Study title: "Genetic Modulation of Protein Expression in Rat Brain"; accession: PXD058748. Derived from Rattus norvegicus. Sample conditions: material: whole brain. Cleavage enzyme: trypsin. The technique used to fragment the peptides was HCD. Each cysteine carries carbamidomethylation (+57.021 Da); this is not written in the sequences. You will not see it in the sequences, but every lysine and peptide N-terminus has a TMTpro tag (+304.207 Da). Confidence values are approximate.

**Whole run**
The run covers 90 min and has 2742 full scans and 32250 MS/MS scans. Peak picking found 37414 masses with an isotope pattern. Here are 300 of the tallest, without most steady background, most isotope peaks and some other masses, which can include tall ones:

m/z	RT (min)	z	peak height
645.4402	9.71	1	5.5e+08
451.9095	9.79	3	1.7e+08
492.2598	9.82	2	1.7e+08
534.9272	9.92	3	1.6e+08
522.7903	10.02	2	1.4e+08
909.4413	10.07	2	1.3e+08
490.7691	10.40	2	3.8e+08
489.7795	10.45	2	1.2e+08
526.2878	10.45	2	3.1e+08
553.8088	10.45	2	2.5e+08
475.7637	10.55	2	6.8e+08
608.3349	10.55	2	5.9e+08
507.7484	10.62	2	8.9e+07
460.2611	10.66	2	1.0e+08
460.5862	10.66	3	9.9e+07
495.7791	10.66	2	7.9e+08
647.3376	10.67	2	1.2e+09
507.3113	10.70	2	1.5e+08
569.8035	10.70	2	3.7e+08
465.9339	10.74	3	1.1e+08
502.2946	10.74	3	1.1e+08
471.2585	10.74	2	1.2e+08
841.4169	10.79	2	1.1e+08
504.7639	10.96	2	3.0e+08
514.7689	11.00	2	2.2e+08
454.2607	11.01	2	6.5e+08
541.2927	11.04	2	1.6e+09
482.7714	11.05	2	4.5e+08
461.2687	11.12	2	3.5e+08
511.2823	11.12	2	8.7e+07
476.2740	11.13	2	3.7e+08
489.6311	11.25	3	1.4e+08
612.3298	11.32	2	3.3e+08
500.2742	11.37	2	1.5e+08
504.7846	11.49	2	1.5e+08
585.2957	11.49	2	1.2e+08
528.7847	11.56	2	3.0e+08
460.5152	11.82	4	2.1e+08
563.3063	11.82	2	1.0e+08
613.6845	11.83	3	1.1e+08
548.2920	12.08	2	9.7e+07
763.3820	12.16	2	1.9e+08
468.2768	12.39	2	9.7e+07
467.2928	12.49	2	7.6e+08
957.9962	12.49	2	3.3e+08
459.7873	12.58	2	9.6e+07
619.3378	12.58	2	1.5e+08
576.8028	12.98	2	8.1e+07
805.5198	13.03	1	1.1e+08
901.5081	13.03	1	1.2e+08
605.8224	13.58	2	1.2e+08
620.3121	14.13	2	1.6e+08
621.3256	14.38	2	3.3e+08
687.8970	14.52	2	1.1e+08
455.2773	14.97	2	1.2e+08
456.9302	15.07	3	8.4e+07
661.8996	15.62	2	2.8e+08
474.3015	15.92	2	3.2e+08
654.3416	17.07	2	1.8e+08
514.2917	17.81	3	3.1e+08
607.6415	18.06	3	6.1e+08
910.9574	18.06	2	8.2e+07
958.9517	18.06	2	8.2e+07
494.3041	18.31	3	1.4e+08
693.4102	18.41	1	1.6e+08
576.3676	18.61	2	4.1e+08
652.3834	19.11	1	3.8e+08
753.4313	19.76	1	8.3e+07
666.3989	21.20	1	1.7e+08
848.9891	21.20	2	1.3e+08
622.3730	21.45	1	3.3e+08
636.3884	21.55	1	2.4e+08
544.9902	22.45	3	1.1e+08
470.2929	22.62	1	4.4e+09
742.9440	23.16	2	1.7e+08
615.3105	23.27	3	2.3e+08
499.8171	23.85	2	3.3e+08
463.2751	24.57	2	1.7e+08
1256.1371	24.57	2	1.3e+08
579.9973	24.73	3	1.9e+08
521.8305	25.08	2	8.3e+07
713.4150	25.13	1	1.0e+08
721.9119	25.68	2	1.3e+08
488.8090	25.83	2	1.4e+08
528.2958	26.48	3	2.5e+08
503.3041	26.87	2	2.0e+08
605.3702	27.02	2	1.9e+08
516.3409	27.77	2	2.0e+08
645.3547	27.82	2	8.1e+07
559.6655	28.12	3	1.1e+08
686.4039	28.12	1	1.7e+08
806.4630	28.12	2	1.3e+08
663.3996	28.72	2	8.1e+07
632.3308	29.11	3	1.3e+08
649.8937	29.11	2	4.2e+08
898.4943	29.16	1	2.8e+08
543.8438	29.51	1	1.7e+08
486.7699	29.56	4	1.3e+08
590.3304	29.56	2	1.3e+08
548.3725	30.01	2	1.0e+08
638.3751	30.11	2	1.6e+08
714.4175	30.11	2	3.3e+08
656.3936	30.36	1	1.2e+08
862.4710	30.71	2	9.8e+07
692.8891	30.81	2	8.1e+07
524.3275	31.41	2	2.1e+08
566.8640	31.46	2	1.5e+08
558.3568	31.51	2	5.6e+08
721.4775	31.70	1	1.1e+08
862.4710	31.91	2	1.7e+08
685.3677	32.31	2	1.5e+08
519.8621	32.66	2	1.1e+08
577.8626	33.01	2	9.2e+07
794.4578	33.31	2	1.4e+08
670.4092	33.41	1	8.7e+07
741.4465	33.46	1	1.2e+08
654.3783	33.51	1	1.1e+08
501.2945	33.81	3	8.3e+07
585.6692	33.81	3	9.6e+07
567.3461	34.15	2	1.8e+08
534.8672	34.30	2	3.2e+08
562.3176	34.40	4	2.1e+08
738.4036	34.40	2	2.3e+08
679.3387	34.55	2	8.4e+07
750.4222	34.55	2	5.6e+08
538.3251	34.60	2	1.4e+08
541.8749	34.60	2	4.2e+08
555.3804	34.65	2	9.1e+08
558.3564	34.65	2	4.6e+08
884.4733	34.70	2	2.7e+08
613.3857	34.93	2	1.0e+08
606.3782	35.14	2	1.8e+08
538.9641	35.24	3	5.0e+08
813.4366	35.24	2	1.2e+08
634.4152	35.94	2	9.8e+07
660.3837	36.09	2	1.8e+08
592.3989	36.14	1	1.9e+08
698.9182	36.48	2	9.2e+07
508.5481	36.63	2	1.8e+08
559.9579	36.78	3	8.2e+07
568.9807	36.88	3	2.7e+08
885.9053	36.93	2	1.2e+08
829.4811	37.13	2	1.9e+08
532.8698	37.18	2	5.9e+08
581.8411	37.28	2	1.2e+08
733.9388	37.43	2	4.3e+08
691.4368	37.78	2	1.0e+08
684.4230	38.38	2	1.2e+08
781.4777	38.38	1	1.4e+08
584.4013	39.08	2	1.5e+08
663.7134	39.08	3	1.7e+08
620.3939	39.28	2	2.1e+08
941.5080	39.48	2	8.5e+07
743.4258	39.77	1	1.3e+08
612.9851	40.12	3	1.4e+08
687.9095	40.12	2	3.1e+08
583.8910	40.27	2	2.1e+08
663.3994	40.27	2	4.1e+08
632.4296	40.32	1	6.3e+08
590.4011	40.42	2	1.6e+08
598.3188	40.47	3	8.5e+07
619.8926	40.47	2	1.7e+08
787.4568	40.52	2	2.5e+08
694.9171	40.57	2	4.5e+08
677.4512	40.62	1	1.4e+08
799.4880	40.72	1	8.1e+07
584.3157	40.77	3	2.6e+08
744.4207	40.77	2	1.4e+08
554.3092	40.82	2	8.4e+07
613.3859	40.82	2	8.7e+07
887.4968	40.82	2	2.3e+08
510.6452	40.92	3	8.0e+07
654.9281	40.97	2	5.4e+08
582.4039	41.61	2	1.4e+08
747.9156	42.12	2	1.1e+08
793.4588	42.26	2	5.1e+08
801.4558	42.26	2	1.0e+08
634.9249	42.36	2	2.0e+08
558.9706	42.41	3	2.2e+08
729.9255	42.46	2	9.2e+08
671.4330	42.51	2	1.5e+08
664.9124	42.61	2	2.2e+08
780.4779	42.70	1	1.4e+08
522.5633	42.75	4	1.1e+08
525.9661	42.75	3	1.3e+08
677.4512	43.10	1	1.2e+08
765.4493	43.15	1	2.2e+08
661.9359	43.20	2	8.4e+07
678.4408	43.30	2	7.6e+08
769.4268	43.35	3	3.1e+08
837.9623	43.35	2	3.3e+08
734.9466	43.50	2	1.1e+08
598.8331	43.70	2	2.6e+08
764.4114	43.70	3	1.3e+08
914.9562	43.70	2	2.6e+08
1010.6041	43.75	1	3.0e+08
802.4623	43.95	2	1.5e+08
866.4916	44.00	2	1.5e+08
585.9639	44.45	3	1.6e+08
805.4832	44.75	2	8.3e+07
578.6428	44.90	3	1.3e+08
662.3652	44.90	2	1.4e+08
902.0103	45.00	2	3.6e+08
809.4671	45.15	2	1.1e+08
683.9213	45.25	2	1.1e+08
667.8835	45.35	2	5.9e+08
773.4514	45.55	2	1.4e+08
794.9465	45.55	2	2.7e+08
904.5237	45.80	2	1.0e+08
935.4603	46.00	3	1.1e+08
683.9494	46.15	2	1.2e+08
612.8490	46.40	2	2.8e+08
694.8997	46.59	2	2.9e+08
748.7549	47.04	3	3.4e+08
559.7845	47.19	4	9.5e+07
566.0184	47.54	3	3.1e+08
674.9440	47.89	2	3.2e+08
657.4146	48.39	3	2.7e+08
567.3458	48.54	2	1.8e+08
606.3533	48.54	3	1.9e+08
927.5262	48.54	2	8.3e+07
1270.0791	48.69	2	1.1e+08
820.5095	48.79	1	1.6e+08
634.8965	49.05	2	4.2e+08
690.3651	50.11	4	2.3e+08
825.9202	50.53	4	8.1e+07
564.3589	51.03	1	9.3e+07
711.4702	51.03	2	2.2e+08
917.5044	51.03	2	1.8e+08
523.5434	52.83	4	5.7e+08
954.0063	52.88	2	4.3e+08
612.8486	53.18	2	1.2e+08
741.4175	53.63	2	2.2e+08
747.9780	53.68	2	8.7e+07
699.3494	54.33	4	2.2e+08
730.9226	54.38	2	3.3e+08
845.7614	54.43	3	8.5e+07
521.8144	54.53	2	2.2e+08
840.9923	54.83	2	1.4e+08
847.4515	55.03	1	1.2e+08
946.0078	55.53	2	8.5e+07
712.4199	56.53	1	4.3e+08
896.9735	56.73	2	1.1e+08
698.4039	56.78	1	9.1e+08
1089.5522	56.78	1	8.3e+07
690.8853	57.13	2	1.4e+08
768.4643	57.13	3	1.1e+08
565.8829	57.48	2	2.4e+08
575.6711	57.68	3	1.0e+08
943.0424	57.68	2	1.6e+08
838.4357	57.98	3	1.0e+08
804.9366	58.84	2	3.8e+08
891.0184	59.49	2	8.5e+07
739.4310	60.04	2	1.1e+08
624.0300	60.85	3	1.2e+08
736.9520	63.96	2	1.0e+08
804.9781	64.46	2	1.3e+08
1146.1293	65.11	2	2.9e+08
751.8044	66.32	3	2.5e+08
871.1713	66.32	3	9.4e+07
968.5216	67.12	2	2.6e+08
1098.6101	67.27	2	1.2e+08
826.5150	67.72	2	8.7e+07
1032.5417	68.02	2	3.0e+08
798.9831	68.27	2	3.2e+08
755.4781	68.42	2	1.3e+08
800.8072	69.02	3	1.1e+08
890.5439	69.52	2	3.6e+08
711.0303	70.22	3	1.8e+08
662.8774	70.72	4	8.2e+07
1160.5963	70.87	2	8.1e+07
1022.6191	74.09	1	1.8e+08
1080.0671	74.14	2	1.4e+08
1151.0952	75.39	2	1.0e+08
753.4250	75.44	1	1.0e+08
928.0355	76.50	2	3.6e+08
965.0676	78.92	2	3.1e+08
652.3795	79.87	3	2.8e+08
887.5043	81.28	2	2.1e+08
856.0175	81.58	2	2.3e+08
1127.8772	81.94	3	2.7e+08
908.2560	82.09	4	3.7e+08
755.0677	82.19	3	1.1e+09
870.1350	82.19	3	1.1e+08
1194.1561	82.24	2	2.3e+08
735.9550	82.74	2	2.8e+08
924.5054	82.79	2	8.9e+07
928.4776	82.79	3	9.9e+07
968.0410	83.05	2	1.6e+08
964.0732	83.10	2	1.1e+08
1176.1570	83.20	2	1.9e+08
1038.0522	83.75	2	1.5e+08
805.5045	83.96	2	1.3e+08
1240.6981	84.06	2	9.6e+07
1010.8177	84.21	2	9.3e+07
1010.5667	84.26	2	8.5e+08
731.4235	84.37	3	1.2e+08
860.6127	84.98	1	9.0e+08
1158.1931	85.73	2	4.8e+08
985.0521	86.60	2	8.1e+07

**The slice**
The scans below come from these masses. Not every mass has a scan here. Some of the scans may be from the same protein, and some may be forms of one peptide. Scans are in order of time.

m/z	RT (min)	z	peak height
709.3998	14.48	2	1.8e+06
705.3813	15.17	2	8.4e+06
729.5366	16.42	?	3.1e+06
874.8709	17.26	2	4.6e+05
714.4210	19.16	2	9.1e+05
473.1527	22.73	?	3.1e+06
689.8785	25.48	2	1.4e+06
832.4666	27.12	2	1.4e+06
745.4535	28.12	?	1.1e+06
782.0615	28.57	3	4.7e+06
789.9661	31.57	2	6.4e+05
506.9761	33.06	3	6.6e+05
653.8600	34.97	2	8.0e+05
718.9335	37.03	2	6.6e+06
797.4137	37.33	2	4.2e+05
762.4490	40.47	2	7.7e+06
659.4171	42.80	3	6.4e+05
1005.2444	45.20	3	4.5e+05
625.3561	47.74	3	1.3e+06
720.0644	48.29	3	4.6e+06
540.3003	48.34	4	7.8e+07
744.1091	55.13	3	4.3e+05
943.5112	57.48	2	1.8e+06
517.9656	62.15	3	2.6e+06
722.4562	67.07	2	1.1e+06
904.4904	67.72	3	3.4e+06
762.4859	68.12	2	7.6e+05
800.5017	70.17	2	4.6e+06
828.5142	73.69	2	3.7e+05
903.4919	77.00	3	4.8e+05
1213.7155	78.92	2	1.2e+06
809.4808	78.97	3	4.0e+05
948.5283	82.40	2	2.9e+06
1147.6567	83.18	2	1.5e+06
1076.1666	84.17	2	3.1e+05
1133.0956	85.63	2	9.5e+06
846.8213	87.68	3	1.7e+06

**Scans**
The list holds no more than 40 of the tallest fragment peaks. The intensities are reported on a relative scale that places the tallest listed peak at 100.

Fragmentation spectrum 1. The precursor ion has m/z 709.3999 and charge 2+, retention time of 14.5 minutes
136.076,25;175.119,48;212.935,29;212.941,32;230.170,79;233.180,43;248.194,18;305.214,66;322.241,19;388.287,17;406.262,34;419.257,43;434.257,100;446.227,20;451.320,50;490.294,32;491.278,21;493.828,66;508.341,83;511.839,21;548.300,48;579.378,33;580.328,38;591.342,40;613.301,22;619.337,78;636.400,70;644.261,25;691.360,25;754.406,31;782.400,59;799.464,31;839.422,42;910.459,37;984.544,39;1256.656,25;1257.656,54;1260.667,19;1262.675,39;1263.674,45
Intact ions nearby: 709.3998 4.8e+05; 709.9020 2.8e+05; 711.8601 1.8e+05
First choice: EGGAYGAGK
Probability: 0.99
Peak assignments: 434.257: b(1); 508.341: y(2); 619.337: b(4); 636.400: y(4); 305.214: tag ion; 782.400: b(5); 451.320: y(1); 548.300: b(3); 839.422: b(6); 591.342: a(4); 984.544: y(8); 910.459: b(7); 406.262: a(1); 579.378: y(3); 799.464: y(5); 754.406: a(5); 136.076: imm. Y; 491.278: b(2)

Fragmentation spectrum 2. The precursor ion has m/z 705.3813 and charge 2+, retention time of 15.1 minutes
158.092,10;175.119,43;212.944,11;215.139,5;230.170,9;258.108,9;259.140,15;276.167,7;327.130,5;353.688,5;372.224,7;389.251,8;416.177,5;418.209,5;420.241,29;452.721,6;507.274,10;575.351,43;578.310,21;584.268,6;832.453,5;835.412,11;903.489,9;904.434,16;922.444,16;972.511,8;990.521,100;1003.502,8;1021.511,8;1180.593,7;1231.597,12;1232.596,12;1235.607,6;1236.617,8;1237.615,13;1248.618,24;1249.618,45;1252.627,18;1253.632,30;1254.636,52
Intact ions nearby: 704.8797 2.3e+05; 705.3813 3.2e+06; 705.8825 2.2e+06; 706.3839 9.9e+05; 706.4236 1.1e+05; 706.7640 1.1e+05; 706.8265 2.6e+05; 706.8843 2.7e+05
First choice: DSAQESVITR
Probability: 0.99
Peak assignments: 990.521: y(9); 575.351: y(5); 175.119: y(1); 420.241: b(1); 578.310: b(3); 922.444: b(6); 904.434: b(6)-H2O; 259.140: y(2)-NH3; 835.412: b(5); 507.274: b(2); 158.092: y(1)-NH3; 903.489: y(8); 258.108: internal-QE; 972.511: y(9)-H2O; 389.251: y(3); 1021.511: b(7); 1003.502: b(7)-H2O; 372.224: y(3)-NH3; 276.167: y(2); 832.453: y(7); 416.177: internal-SAQE; 215.139: internal-IT

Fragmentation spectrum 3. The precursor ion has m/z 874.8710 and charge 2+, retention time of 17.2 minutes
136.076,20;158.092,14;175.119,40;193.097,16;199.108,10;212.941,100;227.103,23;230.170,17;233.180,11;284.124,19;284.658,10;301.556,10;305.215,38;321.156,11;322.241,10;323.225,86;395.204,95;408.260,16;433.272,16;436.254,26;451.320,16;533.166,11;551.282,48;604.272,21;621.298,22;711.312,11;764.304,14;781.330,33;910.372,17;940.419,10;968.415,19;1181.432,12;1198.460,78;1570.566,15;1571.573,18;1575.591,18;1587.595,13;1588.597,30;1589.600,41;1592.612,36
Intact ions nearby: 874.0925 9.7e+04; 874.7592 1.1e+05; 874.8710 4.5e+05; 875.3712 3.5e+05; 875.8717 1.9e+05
First choice: MDCQECPEGYR
Probability: 0.99
Peak assignments: 395.204: y(3); 1198.460: y(9); 551.282: b(2); 175.119: y(1); 305.215: tag ion; 781.330: y(6); 436.254: b(1); 227.103: internal-PE; 621.298: y(5); 604.272: y(5)-NH3; 136.076: imm. Y; 284.124: internal-PEG; 968.415: b(5); 910.372: y(7); 408.260: a(1); 158.092: y(1)-NH3; 764.304: y(6)-NH3; 1181.432: y(9)-NH3; 711.312: b(3); 321.156: y(2)-NH3; 533.166: internal-DCQE; 940.419: a(5); 199.108: internal-PE-CO

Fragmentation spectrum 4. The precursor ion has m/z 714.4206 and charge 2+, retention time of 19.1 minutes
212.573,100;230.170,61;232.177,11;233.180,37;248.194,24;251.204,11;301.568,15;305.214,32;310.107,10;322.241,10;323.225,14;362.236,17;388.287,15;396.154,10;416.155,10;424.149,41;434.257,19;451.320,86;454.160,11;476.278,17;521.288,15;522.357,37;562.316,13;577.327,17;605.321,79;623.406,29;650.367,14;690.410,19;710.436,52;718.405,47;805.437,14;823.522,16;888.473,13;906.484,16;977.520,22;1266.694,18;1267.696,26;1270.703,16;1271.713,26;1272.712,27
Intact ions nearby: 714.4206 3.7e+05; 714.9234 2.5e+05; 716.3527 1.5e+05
First choice: GNEISTAK
Probability: 0.99
Peak assignments: 451.320: y(1); 605.321: b(3); 710.436: y(4); 718.405: b(4); 522.357: y(2); 305.214: tag ion; 623.406: y(3); 977.520: b(7); 690.410: a(4); 577.327: a(3); 362.236: b(1); 476.278: b(2); 906.484: b(6); 823.522: y(5); 805.437: b(5); 888.473: b(6)-H2O

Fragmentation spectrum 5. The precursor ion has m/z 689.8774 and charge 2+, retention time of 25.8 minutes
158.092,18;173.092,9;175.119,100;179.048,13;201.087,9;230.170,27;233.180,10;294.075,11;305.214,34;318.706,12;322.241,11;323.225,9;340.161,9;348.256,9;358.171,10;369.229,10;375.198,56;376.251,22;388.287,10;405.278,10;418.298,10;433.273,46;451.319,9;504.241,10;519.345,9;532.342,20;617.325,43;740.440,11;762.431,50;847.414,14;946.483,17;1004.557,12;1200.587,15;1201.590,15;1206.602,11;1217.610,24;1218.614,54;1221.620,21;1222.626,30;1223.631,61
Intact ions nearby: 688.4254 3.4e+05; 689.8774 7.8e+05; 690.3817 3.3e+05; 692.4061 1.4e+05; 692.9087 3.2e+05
First choice: QVTELEAER
Probability: 0.99
Peak assignments: 175.119: y(1); 375.198: y(3); 762.431: b(4); 433.273: b(1); 617.325: y(5); 305.214: tag ion; 532.342: b(2); 158.092: y(1)-NH3; 946.483: y(8); 847.414: y(7); 1004.557: b(6); 358.171: y(3)-NH3; 405.278: a(1); 504.241: y(4); 201.087: internal-EA; 173.092: internal-EA-CO

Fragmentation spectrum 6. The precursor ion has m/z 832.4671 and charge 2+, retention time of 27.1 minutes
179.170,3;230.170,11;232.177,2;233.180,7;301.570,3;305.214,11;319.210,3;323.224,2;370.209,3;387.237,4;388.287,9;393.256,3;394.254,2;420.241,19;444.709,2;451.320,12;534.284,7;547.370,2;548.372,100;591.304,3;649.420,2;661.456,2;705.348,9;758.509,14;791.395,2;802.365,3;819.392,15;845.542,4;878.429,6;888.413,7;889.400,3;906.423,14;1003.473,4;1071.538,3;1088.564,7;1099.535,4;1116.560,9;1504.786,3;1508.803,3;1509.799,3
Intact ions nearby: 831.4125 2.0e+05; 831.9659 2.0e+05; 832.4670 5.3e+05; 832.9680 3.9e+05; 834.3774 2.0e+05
First choice: DNGNNSPLPK
Probability: 0.99
Peak assignments: 548.372: y(2); 420.241: b(1); 819.392: b(5); 906.423: b(6); 758.509: y(4); 451.320: y(1); 305.214: tag ion; 705.348: b(4); 1116.560: b(8); 534.284: b(2); 888.413: b(6)-H2O; 1088.564: a(8); 878.429: a(6); 845.542: y(5); 1099.535: b(8)-NH3; 1003.473: b(7); 591.304: b(3); 802.365: b(5)-NH3; 889.400: b(6)-NH3; 791.395: a(5); 661.456: y(3)

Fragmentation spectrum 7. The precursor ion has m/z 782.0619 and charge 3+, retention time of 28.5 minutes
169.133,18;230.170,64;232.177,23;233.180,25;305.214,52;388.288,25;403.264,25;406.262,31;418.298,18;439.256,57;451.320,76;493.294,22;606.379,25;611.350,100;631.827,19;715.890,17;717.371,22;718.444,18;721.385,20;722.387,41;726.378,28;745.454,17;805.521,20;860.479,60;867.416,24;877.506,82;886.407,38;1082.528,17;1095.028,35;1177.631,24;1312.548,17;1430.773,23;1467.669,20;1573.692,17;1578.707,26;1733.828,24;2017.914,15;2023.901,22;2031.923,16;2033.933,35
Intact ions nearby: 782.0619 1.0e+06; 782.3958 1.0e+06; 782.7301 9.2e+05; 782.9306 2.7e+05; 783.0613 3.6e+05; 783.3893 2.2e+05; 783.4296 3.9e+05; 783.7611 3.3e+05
First choice: TSIRDPCAGPVCDCK
Probability: 0.99
Peak assignments: 611.350: y(2); 877.506: b(5); 451.320: y(1); 860.479: b(5)-NH3; 439.256: b(5)²⁺; 305.214: tag ion; 886.407: y(4); 406.262: b(1); 726.378: y(3); 606.379: b(3); 1733.828: b(13); 867.416: b(13)²⁺; 493.294: b(2); 1467.669: y(10); 631.827: b(9)²⁺; 1082.528: y(6); 745.454: b(4)-NH3

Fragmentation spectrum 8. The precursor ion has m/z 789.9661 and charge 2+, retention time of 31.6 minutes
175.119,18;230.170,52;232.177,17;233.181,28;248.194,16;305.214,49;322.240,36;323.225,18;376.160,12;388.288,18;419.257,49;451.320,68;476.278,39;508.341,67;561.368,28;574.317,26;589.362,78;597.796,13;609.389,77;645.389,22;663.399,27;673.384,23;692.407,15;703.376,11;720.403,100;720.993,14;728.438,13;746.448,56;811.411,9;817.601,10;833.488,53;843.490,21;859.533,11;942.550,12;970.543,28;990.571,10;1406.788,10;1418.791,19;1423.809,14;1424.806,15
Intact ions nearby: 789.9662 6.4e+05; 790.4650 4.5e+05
First choice: NGLMLHTGK
Probability: 0.99
Peak assignments: 720.403: b(4); 589.362: b(3); 609.389: y(3); 451.320: y(1); 508.341: y(2); 746.448: y(4); 833.488: b(5); 419.257: b(1); 305.214: tag ion; 476.278: b(2); 561.368: a(3); 970.543: b(6); 692.407: a(4); 728.438: y(4)-H2O; 942.550: a(6); 859.533: y(5); 703.376: b(4)-NH3; 990.571: y(6)

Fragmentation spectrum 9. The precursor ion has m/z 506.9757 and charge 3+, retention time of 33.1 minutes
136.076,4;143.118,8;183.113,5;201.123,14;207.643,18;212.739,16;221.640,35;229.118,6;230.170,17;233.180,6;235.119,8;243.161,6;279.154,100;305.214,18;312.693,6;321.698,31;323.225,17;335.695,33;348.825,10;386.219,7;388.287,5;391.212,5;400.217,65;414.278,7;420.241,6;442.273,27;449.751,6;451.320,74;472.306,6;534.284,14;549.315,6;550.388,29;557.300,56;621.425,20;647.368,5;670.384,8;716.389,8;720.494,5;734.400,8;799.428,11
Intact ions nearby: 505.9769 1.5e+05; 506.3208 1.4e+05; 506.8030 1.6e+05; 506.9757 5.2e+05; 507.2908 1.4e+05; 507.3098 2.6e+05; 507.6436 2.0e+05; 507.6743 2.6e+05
First choice: HDLEVAVK
Probability: 0.99
Peak assignments: 279.154: b(2)²⁺; 451.320: y(1); 400.217: b(4)²⁺; 557.300: b(2); 221.640: b(1)²⁺; 335.695: b(3)²⁺; 550.388: y(2); 442.273: b(1); 621.425: y(3); 305.214: tag ion; 201.123: internal-DL-CO; 799.428: b(4); 670.384: b(3); 414.278: a(1); 449.751: b(5)²⁺; 229.118: internal-DL; 391.212: b(4)-H2O²⁺; 720.494: y(4)

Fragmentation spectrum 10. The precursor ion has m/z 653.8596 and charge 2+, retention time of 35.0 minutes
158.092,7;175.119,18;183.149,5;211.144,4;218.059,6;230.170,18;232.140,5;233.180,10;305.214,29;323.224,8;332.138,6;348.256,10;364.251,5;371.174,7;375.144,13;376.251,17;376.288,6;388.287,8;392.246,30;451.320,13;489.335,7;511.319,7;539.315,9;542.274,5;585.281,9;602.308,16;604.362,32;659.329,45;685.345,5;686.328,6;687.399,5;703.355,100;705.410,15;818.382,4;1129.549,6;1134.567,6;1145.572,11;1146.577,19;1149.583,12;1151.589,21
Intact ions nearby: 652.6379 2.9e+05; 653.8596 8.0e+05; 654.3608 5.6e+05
First choice: ALDTPLCGR
Probability: 0.99
Peak assignments: 703.355: y(6); 604.362: b(3); 305.214: tag ion; 175.119: y(1); 376.251: b(1); 602.308: y(5); 705.410: b(4); 375.144: y(3)-NH3; 348.256: a(1); 585.281: y(5)-NH3; 158.092: y(1)-NH3; 371.174: internal-PLC; 489.335: b(2); 218.059: internal-CG; 686.328: y(6)-NH3; 685.345: y(6)-H2O; 687.399: b(4)-H2O; 232.140: y(2); 183.149: internal-PL-CO; 818.382: y(7); 211.144: internal-PL

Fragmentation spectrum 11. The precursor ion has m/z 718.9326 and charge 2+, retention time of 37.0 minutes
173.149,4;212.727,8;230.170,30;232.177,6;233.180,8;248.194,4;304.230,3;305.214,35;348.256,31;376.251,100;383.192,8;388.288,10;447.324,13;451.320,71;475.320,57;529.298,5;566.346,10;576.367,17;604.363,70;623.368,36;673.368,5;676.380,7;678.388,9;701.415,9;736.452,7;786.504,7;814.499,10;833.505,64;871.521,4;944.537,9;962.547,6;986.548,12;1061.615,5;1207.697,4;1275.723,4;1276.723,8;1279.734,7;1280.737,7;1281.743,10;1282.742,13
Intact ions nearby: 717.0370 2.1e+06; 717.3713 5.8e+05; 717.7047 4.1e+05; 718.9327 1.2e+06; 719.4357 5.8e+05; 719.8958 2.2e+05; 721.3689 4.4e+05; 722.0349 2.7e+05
First choice: AVEPLGDK
Probability: 0.99
Peak assignments: 376.251: b(1); 451.320: y(1); 604.363: b(3); 833.505: y(5); 475.320: b(2); 623.368: y(3); 305.214: tag ion; 348.256: a(1); 576.367: a(3); 447.324: a(2); 986.548: b(7); 814.499: b(5); 566.346: y(2); 944.537: y(6)-H2O; 701.415: b(4); 383.192: internal-PLGD; 786.504: a(5); 736.452: y(4); 962.547: y(6); 1061.615: y(7); 871.521: b(6)

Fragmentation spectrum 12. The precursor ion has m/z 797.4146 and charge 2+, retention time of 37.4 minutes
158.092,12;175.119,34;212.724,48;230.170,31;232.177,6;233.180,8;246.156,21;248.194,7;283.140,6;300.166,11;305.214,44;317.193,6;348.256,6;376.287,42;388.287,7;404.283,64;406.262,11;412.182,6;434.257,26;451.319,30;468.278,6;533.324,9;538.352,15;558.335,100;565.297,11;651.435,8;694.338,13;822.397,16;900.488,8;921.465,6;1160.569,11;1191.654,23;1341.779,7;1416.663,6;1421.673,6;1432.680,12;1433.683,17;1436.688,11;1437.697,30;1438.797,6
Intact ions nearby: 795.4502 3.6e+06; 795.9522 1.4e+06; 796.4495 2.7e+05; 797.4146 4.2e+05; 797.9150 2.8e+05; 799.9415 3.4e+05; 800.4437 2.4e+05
First choice: EMEQVDAAVAAR
Probability: 0.99
Peak assignments: 558.335: y(6); 305.214: tag ion; 175.119: y(1); 434.257: b(1); 246.156: y(2); 822.397: b(4); 694.338: b(3); 158.092: y(1)-NH3; 1160.569: y(11); 300.166: y(3)-NH3; 565.297: b(2); 406.262: a(1); 900.488: y(9); 921.465: b(5); 317.193: y(3)

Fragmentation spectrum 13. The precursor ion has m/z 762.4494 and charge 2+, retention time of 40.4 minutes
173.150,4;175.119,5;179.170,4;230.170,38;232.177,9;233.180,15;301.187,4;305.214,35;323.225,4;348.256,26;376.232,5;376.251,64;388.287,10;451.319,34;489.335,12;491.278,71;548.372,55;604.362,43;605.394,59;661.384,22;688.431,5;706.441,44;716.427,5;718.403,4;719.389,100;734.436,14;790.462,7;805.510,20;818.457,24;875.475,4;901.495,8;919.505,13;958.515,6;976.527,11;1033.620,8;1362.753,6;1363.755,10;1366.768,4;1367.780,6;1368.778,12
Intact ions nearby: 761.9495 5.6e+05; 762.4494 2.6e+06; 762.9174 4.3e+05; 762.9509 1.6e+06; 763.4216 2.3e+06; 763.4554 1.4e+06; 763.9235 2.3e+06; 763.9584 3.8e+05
First choice: ADLDVTGPK
Probability: 0.99
Peak assignments: 719.389: b(4); 491.278: b(2); 376.251: b(1); 605.394: y(3); 548.372: y(2); 706.441: y(4); 604.362: b(3); 305.214: tag ion; 451.319: y(1); 348.256: a(1); 818.457: b(5); 805.510: y(5); 919.505: b(6); 976.527: b(7); 901.495: b(6)-H2O; 1033.620: y(7); 790.462: a(5); 958.515: b(7)-H2O; 688.431: y(4)-H2O

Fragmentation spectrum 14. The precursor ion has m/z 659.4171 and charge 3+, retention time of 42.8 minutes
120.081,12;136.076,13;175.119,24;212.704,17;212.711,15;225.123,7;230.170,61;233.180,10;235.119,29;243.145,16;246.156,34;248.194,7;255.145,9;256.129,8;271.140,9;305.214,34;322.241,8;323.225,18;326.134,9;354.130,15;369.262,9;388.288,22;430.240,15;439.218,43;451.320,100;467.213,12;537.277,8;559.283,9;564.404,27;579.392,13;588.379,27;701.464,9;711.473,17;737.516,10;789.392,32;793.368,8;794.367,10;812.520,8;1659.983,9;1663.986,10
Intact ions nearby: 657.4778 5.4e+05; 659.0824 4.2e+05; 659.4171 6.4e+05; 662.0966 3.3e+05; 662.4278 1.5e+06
First choice: KVAEQTFIK
Probability: 0.85
Runners-up: none of these (0.15)
Peak assignments: 451.320: y(1); 305.214: tag ion; 564.404: y(2); 711.473: y(3); 120.081: imm. F; 737.516: b(1); 369.262: b(1)²⁺; 812.520: y(4)

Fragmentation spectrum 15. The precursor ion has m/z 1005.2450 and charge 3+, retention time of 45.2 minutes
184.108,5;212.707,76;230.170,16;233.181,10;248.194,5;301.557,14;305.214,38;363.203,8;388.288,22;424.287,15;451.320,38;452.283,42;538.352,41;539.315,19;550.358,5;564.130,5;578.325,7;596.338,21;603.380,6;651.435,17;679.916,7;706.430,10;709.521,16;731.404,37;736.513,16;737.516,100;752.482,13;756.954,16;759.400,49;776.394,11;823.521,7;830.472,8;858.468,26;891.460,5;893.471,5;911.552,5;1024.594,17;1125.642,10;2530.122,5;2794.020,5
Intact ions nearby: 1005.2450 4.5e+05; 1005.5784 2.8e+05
First choice: KPPPATGTATVMQTGGSATLSK
Probability: 0.90
Peak assignments: 737.516: b(1); 538.352: y(2); 451.320: y(1); 305.214: tag ion; 651.435: y(3); 1024.594: y(8); 756.954: b(10)-H2O²⁺; 709.521: a(1); 752.482: y(4); 1125.642: y(9); 706.430: b(9)-H2O²⁺; 363.203: internal-PPPA; 823.521: y(5); 679.916: b(8)²⁺; 550.358: b(5)²⁺

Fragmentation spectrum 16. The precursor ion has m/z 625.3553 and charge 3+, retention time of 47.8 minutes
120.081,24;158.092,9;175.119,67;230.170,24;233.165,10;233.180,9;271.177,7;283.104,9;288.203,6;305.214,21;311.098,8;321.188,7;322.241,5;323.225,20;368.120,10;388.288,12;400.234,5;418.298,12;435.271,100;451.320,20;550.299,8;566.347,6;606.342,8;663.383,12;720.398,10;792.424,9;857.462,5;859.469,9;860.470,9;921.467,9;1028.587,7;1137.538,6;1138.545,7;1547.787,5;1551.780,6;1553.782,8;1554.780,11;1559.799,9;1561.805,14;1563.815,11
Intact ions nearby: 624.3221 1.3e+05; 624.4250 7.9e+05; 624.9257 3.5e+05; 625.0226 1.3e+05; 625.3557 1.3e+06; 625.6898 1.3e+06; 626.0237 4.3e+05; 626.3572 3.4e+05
First choice: KSEEEIDFLR
Probability: 0.99
Peak assignments: 435.271: y(3); 175.119: y(1); 120.081: imm. F; 305.214: tag ion; 663.383: y(5); 720.398: b(7)²⁺; 158.092: y(1)-NH3; 792.424: y(6); 921.467: y(7); 606.342: b(5)²⁺; 550.299: y(4); 1138.545: y(9)+i; 271.177: y(2)-NH3; 1137.538: y(9); 288.203: y(2)

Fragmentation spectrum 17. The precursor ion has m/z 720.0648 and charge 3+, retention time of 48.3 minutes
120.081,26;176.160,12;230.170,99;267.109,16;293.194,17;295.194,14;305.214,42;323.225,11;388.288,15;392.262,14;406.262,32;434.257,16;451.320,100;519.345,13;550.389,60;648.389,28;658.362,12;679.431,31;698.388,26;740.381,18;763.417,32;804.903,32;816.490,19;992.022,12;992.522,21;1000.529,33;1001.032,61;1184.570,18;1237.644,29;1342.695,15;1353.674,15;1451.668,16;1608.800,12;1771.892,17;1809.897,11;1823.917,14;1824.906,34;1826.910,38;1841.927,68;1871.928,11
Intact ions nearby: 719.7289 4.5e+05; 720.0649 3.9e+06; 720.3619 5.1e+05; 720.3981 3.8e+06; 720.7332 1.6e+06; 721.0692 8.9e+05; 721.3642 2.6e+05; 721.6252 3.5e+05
First choice: TLEDRFFEHEVK
Probability: 0.99
Peak assignments: 451.320: y(1); 550.389: y(2); 305.214: tag ion; 406.262: b(1); 804.903: b(10)²⁺; 763.417: b(4); 679.431: y(3); 648.389: b(3); 698.388: y(8)²⁺; 120.081: imm. F; 816.490: y(4); 740.381: b(9)²⁺; 267.109: internal-EH; 1342.695: b(8); 519.345: b(2); 1608.800: b(10)

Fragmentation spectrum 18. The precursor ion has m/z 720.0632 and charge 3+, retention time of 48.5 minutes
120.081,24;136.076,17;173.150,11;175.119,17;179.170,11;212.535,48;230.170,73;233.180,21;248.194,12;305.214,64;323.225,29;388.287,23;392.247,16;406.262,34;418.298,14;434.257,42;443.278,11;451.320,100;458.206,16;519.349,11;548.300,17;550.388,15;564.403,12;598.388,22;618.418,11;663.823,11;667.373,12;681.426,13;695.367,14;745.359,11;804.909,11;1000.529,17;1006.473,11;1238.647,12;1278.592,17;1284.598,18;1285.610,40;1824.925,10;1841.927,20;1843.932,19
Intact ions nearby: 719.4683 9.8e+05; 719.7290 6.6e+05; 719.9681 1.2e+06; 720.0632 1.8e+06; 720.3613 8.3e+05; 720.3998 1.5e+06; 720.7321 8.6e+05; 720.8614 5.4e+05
Same precursor as scan 17 and at about the same time. Shared peaks include that scan's b(1), b(2), b(10)²⁺, y(1) and y(2).
First choice: TLEDRFFEHEVK
Probability: 0.90
Peak assignments: 451.320: y(1); 305.214: tag ion; 406.262: b(1); 120.081: imm. F; 550.388: y(2); 804.909: b(10)²⁺; 519.349: b(2)

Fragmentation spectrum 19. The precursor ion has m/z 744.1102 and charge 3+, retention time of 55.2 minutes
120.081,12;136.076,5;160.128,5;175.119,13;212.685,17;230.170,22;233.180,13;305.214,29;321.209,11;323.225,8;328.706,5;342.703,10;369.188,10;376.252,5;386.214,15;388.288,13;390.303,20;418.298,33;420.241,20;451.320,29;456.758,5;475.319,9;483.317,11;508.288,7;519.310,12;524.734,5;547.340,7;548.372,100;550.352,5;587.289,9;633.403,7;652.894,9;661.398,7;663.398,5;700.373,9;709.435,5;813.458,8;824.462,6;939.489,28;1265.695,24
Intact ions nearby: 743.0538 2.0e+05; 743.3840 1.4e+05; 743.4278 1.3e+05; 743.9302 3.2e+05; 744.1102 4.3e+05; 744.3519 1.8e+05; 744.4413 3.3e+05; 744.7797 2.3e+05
First choice: DLKPQNILLSNPGGR
Probability: 0.99
Peak assignments: 305.214: tag ion; 1265.695: y(12); 420.241: b(1); 386.214: y(4); 175.119: y(1); 483.317: b(3)²⁺; 369.188: y(4)-NH3; 587.289: y(6); 652.894: b(6)²⁺; 700.373: y(7); 813.458: y(8); 709.435: b(7)²⁺

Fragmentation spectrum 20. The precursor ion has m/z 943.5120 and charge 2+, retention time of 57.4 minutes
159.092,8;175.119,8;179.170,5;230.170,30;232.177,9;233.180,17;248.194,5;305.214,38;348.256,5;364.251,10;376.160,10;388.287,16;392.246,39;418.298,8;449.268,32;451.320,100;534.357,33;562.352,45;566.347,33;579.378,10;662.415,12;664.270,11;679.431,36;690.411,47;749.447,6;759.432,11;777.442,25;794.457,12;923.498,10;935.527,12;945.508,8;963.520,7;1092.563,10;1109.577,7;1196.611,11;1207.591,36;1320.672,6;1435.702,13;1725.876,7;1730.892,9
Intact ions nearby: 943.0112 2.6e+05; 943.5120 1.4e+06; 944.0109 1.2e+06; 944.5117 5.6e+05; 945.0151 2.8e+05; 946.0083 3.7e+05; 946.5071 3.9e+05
First choice: SGLQSWEDIDK
Probability: 0.99
Peak assignments: 451.320: y(1); 690.411: b(4); 562.352: b(3); 392.246: b(1); 305.214: tag ion; 1207.591: b(8); 679.431: y(3); 566.347: y(2); 534.357: a(3); 449.268: b(2); 777.442: b(5); 1435.702: b(10); 935.527: a(6); 662.415: a(4); 794.457: y(4); 1196.611: y(7); 759.432: b(5)-H2O; 1092.563: b(7); 364.251: a(1); 923.498: y(5); 159.092: imm. W; 945.508: b(6)-H2O; 1109.577: y(6); 963.520: b(6); 1320.672: b(9); 749.447: a(5)

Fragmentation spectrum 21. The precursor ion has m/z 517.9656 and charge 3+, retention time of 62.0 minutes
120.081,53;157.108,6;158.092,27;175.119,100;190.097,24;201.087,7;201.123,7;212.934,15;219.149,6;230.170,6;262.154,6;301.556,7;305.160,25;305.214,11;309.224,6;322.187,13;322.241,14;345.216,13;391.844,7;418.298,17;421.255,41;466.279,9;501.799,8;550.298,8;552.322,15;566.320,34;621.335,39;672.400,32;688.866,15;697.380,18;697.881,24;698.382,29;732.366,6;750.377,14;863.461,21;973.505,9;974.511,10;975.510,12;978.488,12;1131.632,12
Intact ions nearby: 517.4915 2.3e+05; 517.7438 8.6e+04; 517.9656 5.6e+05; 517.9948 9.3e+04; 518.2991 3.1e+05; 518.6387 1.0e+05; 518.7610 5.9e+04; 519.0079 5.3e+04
First choice: IRDLEAEVFR
Probability: 0.99
Peak assignments: 175.119: y(1); 120.081: imm. F; 421.255: y(3); 621.335: y(5); 566.320: b(7)²⁺; 672.400: b(3)-NH3; 158.092: y(1)-NH3; 305.160: y(2)-NH3; 863.461: y(7); 418.298: b(1); 750.377: y(6); 322.187: y(2); 345.216: b(3)²⁺; 978.488: y(8); 1131.632: b(7); 305.214: tag ion; 466.279: b(5)²⁺; 550.298: y(4); 501.799: b(6)²⁺; 201.087: internal-EA; 732.366: y(6)-H2O; 157.108: y(1)-H2O

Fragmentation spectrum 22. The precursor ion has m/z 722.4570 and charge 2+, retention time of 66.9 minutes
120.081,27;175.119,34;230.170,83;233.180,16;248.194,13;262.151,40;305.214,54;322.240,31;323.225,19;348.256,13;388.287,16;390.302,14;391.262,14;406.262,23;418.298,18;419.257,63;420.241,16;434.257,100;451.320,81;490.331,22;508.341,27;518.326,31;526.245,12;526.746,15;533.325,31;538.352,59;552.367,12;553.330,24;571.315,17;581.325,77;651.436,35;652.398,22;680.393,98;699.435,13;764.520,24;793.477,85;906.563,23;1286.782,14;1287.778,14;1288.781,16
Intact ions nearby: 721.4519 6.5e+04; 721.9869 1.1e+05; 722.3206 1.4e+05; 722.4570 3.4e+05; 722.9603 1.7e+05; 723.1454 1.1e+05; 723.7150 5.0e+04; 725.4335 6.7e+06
First choice: EFVLLSK
Probability: 0.90
Peak assignments: 434.257: b(1); 680.393: b(3); 793.477: b(4); 451.320: y(1); 581.325: b(2); 538.352: y(2); 305.214: tag ion; 651.436: y(3); 120.081: imm. F; 553.330: a(2); 764.520: y(4); 906.563: b(5); 406.262: a(1); 652.398: a(3)

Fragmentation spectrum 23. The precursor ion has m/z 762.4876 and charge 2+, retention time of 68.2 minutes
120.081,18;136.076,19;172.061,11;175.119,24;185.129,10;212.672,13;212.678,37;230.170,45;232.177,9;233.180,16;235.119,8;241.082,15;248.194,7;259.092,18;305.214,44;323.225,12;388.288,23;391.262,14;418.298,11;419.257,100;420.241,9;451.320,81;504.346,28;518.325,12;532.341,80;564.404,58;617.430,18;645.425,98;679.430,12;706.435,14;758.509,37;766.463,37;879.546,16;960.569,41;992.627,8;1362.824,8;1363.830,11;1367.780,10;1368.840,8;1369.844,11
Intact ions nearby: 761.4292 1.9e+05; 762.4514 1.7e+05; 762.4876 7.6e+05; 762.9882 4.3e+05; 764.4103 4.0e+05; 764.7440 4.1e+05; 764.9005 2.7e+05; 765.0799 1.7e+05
First choice: NLLISDLK
Probability: 0.99
Peak assignments: 419.257: b(1); 645.425: b(3); 451.320: y(1); 532.341: b(2); 564.404: y(2); 305.214: tag ion; 960.569: b(6); 758.509: b(4); 766.463: y(4); 504.346: a(2); 617.430: a(3); 879.546: y(5); 391.262: a(1); 679.430: y(3); 992.627: y(6)

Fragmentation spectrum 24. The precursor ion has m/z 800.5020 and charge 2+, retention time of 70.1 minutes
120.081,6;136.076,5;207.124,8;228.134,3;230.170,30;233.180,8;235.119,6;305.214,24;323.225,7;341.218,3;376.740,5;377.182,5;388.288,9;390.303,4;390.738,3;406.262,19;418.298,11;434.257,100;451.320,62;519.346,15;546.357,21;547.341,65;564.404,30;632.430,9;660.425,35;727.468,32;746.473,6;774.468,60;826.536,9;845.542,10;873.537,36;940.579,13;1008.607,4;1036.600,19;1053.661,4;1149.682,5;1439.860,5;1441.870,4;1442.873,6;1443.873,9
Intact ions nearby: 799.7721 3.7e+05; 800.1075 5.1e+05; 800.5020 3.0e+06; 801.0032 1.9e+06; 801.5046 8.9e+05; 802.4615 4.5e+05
First choice: ELINVYLK
Probability: 0.99
Peak assignments: 434.257: b(1); 547.341: b(2); 451.320: y(1); 774.468: b(4); 873.537: b(5); 660.425: b(3); 727.468: y(3); 564.404: y(2); 305.214: tag ion; 406.262: a(1); 1036.600: b(6); 519.346: a(2); 940.579: y(5); 845.542: a(5); 826.536: y(4); 632.430: a(3); 746.473: a(4); 136.076: imm. Y; 377.182: internal-NVY; 1149.682: b(7); 1053.661: y(6); 1008.607: a(6); 341.218: internal-LIN; 228.134: internal-IN

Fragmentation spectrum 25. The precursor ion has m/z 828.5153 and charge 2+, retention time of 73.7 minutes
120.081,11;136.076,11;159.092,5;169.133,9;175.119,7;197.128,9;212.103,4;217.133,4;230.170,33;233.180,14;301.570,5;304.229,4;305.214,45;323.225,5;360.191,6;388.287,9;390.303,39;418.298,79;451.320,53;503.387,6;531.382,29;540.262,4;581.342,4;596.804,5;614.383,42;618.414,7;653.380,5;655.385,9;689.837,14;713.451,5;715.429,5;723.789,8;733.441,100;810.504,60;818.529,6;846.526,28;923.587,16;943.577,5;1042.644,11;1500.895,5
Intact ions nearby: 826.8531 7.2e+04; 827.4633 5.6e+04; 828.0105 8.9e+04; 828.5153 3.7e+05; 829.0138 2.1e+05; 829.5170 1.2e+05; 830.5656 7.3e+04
First choice: LISDLPVYK
Probability: 0.99
Peak assignments: 733.441: b(4); 418.298: b(1); 810.504: y(4); 451.320: y(1); 305.214: tag ion; 614.383: y(2); 390.303: a(1); 531.382: b(2); 846.526: b(5); 923.587: y(5); 136.076: imm. Y; 1042.644: b(7); 169.133: internal-PV-CO; 197.128: internal-PV; 618.414: b(3); 818.529: a(5); 503.387: a(2); 360.191: internal-PVY; 715.429: b(4)-H2O; 943.577: b(6); 713.451: y(3)

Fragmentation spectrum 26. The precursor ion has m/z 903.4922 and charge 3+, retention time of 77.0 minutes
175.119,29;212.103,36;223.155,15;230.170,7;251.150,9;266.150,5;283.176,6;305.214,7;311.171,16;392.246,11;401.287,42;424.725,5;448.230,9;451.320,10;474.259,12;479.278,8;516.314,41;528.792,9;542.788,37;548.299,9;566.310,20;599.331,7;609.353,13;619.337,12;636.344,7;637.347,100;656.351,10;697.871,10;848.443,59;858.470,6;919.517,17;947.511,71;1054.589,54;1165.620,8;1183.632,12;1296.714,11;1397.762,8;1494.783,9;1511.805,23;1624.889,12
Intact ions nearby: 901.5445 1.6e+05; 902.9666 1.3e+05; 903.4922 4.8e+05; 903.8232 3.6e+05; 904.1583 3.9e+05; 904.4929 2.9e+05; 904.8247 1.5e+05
First choice: SSSAPNVHINTIEPVNIDDLIR
Probability: 0.99
Peak assignments: 637.347: b(4); 947.511: b(7); 848.443: b(6); 1054.589: y(9); 401.287: y(3); 516.314: y(4); 542.788: b(8)²⁺; 212.103: internal-PN; 175.119: y(1); 1511.805: y(13); 566.310: b(3); 919.517: a(7); 311.171: internal-PNV; 223.155: internal-HI-CO; 609.353: a(4); 619.337: b(4)-H2O; 1624.889: y(14); 1183.632: y(10); 392.246: b(1); 1296.714: y(11); 656.351: b(10)²⁺; 697.871: b(11)-H2O²⁺; 1494.783: y(13)-NH3; 251.150: internal-HI; 448.230: internal-PNVH; 548.299: b(3)-H2O; 1397.762: y(12); 1165.620: y(10)-H2O; 479.278: b(2); 305.214: tag ion; 599.331: b(9)²⁺; 858.470: y(7)

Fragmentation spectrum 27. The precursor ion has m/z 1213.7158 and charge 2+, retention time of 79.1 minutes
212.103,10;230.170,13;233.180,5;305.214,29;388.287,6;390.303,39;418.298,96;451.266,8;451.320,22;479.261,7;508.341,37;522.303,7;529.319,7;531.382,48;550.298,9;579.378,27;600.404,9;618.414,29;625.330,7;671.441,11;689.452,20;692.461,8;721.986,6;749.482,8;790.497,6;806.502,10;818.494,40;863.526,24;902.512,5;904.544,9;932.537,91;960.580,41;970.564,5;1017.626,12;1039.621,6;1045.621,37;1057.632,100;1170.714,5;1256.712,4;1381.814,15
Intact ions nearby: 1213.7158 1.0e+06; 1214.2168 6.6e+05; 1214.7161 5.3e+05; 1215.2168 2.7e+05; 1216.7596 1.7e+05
First choice: ILSAENIPNLPPGGGLAGK
Probability: 0.99
Peak assignments: 1057.632: y(9); 418.298: b(1); 932.537: b(6); 531.382: b(2); 960.580: y(8); 818.494: b(5); 390.303: a(1); 1045.621: b(7); 508.341: y(2); 305.214: tag ion; 618.414: b(3); 579.378: y(3); 863.526: y(7); 451.320: y(1); 689.452: b(4); 1381.814: y(12); 1017.626: a(7); 671.441: b(4)-H2O; 806.502: y(6); 212.103: internal-PN; 904.544: a(6); 600.404: b(3)-H2O; 692.461: y(4); 749.482: y(5); 479.261: internal-PPGGGL; 529.319: y(9)²⁺; 790.497: a(5); 1170.714: y(10); 1256.712: b(9)

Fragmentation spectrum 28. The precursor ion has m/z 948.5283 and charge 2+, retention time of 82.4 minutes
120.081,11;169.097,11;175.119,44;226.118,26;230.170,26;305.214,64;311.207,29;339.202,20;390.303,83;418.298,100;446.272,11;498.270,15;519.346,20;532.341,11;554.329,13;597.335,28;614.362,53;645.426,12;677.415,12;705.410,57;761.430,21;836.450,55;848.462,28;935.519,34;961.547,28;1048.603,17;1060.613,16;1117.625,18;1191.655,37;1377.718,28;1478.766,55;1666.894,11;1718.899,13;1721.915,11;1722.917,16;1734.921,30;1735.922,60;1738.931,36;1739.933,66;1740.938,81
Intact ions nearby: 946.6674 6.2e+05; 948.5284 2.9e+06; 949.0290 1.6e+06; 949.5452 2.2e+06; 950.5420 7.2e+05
First choice: ITGEMVLSFPAGITR
Probability: 0.99
Peak assignments: 418.298: b(1); 390.303: a(1); 305.214: tag ion; 705.410: b(4); 1478.766: y(14); 836.450: b(5); 614.362: y(6); 175.119: y(1); 1191.655: y(11); 935.519: b(6); 597.335: y(6)-NH3; 1377.718: y(13); 961.547: y(9); 848.462: y(8); 226.118: internal-PAG; 761.430: y(7); 339.202: internal-PAGI; 519.346: b(2); 1117.625: b(8)-H2O; 1048.603: b(7); 1060.613: y(10); 677.415: a(4); 169.097: internal-PA; 446.272: y(4); 120.081: imm. F

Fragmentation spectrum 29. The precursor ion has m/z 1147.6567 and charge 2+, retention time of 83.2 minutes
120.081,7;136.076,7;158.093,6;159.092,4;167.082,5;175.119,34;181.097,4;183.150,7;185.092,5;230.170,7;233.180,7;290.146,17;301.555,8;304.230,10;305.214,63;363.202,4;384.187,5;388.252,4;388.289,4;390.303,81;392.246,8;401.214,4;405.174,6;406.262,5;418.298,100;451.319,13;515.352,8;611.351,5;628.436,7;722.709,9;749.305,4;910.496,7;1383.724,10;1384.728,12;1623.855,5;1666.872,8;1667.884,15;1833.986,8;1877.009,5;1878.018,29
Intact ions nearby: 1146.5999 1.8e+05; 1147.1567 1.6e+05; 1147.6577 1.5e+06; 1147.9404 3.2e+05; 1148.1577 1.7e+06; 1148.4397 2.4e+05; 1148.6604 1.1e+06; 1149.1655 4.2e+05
First choice: IPIPSVPTFQPTTPIPER
Probability: 0.90
Peak assignments: 418.298: b(1); 390.303: a(1); 305.214: tag ion; 175.119: y(1); 1667.884: y(15)+i; 1384.728: y(12)+i; 1383.724: y(12); 515.352: b(2); 1666.872: y(15); 910.496: y(8); 120.081: imm. F; 628.436: b(3); 158.093: y(1)-NH3; 167.082: internal-PS-H2O; 384.187: y(3)-NH3; 611.351: y(5); 1877.009: y(17); 185.092: internal-PS; 401.214: y(3)

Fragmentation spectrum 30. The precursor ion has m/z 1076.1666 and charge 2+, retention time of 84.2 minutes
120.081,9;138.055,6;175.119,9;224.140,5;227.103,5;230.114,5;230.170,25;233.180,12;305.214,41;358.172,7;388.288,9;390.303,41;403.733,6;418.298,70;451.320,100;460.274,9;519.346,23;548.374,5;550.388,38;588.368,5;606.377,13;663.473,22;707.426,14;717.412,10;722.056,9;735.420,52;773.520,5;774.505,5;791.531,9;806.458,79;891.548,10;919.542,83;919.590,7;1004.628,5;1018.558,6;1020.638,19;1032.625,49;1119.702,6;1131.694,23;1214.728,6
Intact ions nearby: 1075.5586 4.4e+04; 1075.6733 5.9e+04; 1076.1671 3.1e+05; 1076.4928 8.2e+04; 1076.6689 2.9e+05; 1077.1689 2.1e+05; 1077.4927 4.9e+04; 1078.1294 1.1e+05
First choice: ITSEALLVTQQLVK
Probability: 0.99
Peak assignments: 451.320: y(1); 919.542: b(6); 806.458: b(5); 418.298: b(1); 735.420: b(4); 1032.625: b(7); 390.303: a(1); 305.214: tag ion; 550.388: y(2); 519.346: b(2); 1131.694: b(8); 663.473: y(3); 1020.638: y(6); 707.426: a(4); 606.377: b(3); 717.412: b(4)-H2O; 891.548: a(6); 791.531: y(4); 358.172: internal-TQQ; 919.590: y(5); 1119.702: y(7); 1214.728: b(9)-H2O; 588.368: b(3)-H2O; 774.505: y(4)-NH3; 230.114: internal-TQ; 773.520: y(4)-H2O; 1004.628: a(7)

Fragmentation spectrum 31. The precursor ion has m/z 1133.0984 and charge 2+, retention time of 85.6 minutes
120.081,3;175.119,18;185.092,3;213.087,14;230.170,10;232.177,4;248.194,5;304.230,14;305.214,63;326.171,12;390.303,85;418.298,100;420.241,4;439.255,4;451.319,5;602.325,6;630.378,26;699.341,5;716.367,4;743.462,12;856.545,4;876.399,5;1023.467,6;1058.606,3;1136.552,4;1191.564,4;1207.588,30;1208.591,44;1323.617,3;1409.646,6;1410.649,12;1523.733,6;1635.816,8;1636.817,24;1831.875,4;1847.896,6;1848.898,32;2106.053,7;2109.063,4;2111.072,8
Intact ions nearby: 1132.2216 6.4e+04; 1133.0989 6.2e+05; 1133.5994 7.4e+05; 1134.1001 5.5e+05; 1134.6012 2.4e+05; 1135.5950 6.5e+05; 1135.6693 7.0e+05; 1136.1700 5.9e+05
First choice: LPDLISDALFCNGQIER
Probability: 0.99
Peak assignments: 418.298: b(1); 390.303: a(1); 305.214: tag ion; 1208.591: y(10)+i; 1207.588: y(10); 630.378: b(3); 175.119: y(1); 213.087: internal-PD; 326.171: internal-PDL; 743.462: b(4); 1635.816: y(14); 602.325: y(5); 1847.896: y(16); 1409.646: y(12); 1023.467: y(8); 876.399: y(7); 699.341: y(6)-NH3; 1136.552: y(9); 856.545: b(5); 716.367: y(6); 439.255: internal-PDLI; 1058.606: b(7); 185.092: internal-PD-CO; 120.081: imm. F

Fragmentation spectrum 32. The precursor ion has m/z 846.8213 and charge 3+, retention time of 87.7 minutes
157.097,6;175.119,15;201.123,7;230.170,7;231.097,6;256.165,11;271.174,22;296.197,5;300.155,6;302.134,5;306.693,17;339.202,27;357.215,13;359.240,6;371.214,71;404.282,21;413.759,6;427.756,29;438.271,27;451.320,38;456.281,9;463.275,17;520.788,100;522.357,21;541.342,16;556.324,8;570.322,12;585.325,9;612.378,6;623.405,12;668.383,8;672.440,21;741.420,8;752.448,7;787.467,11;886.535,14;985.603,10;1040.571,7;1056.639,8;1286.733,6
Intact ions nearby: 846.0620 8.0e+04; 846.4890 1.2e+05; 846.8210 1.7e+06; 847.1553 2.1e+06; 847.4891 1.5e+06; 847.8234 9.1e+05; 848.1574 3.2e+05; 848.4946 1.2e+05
First choice: VHAELADVLTEAVVDSILAIR
Probability: 0.99
Peak assignments: 520.788: b(7)²⁺; 371.214: b(4)²⁺; 427.756: b(5)²⁺; 271.174: b(2)²⁺; 404.282: b(1); 672.440: y(6); 463.275: b(6)²⁺; 306.693: b(3)²⁺; 541.342: b(2); 175.119: y(1); 886.535: y(8); 570.322: b(8)²⁺; 787.467: y(7); 985.603: y(9); 741.420: b(4); 668.383: b(10)-H2O²⁺; 1056.639: y(10); 1040.571: b(7); 201.123: internal-SI; 612.378: b(3); 359.240: y(3); 1286.733: y(12); 231.097: internal-TE; 300.155: internal-LAD; 302.134: internal-TEA

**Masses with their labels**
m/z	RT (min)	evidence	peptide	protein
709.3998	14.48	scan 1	EGGAYGAGK	Syngr1
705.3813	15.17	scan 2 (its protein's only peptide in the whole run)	DSAQESVITR	Rabgap1l (rests on one peptide)
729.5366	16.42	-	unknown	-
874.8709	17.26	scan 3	MDCQECPEGYR	Flna
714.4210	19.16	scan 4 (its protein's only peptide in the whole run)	GNEISTAK	Smchd1 (rests on one peptide)
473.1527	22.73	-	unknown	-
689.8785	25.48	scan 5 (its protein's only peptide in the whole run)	QVTELEAER	Tnip1 (rests on one peptide)
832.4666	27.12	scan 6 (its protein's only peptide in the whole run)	DNGNNSPLPK	Fam117b (rests on one peptide)
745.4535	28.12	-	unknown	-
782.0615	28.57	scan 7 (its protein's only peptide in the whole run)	TSIRDPCAGPVCDCK	Cacna2d1 (rests on one peptide)
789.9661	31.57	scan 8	NGLMLHTGK	Nrxn1 (or a close relative)
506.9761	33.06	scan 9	HDLEVAVK	Ulk1
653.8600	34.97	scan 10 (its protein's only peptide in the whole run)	ALDTPLCGR	Aftph (rests on one peptide)
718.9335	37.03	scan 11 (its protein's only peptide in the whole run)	AVEPLGDK	Apoa4 (rests on one peptide)
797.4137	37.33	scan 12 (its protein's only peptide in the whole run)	EMEQVDAAVAAR	Sgsm2 (rests on one peptide)
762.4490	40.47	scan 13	ADLDVTGPK	Ahnak
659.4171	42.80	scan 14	KVAEQTFIK	Sgip1
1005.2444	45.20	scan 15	KPPPATGTATVMQTGGSATLSK	Nav1
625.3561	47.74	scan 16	KSEEEIDFLR	Eif3l
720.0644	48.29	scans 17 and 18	TLEDRFFEHEVK	Atp6v0d1
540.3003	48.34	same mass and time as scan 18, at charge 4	TLEDRFFEHEVK	Atp6v0d1
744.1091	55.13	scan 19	DLKPQNILLSNPGGR	Ulk1
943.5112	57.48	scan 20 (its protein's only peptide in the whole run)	SGLQSWEDIDK	Tbcel (rests on one peptide)
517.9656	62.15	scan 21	IRDLEAEVFR	Ppp1r9a
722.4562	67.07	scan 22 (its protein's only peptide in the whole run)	EFVLLSK	Akap11 (rests on one peptide)
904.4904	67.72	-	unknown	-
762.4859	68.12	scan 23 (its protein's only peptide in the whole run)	NLLISDLK	Nol4 (rests on one peptide)
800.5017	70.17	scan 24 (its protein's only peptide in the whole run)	ELINVYLK	Nmt2 (rests on one peptide)
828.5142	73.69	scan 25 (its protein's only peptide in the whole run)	LISDLPVYK	Interferon-gamma-inducible GTPase Ifgga1 protein (Q4V797) (rests on one peptide)
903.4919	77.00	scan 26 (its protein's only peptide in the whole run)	SSSAPNVHINTIEPVNIDDLIR	Braf (rests on one peptide)
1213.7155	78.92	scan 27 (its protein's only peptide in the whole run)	ILSAENIPNLPPGGGLAGK	Ppm1b (rests on one peptide)
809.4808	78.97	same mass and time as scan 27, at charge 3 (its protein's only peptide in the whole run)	ILSAENIPNLPPGGGLAGK	Ppm1b (rests on one peptide)
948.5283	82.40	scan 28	ITGEMVLSFPAGITR	Sgip1
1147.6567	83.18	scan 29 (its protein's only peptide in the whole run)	IPIPSVPTFQPTTPIPER	Vash1 (rests on one peptide)
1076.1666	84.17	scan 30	ITSEALLVTQQLVK	Cand1
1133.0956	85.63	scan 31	LPDLISDALFCNGQIER	Nrxn1
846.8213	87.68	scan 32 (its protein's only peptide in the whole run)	VHAELADVLTEAVVDSILAIR	Cct6a (rests on one peptide)

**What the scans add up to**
- Scans 8 and 31: 2 peptides of Neurexin-1 (Nrxn1, Q63372). These scans cover residues 334-342 and 1085-1101 of its 1530 residues. 1 of the peptides could also come from a close relative.
- Scans 9 and 19: 2 peptides of Serine/threonine-protein kinase (Ulk1, D3ZMG0). These scans cover residues 39-46 and 138-152 of its 1057 residues.
- Scans 14 and 28: 2 peptides of SH3-containing GRB2-like protein 3-interacting protein 1 (Sgip1, P0DJJ3). These scans cover residues 381-389 and 585-599 of its 827 residues.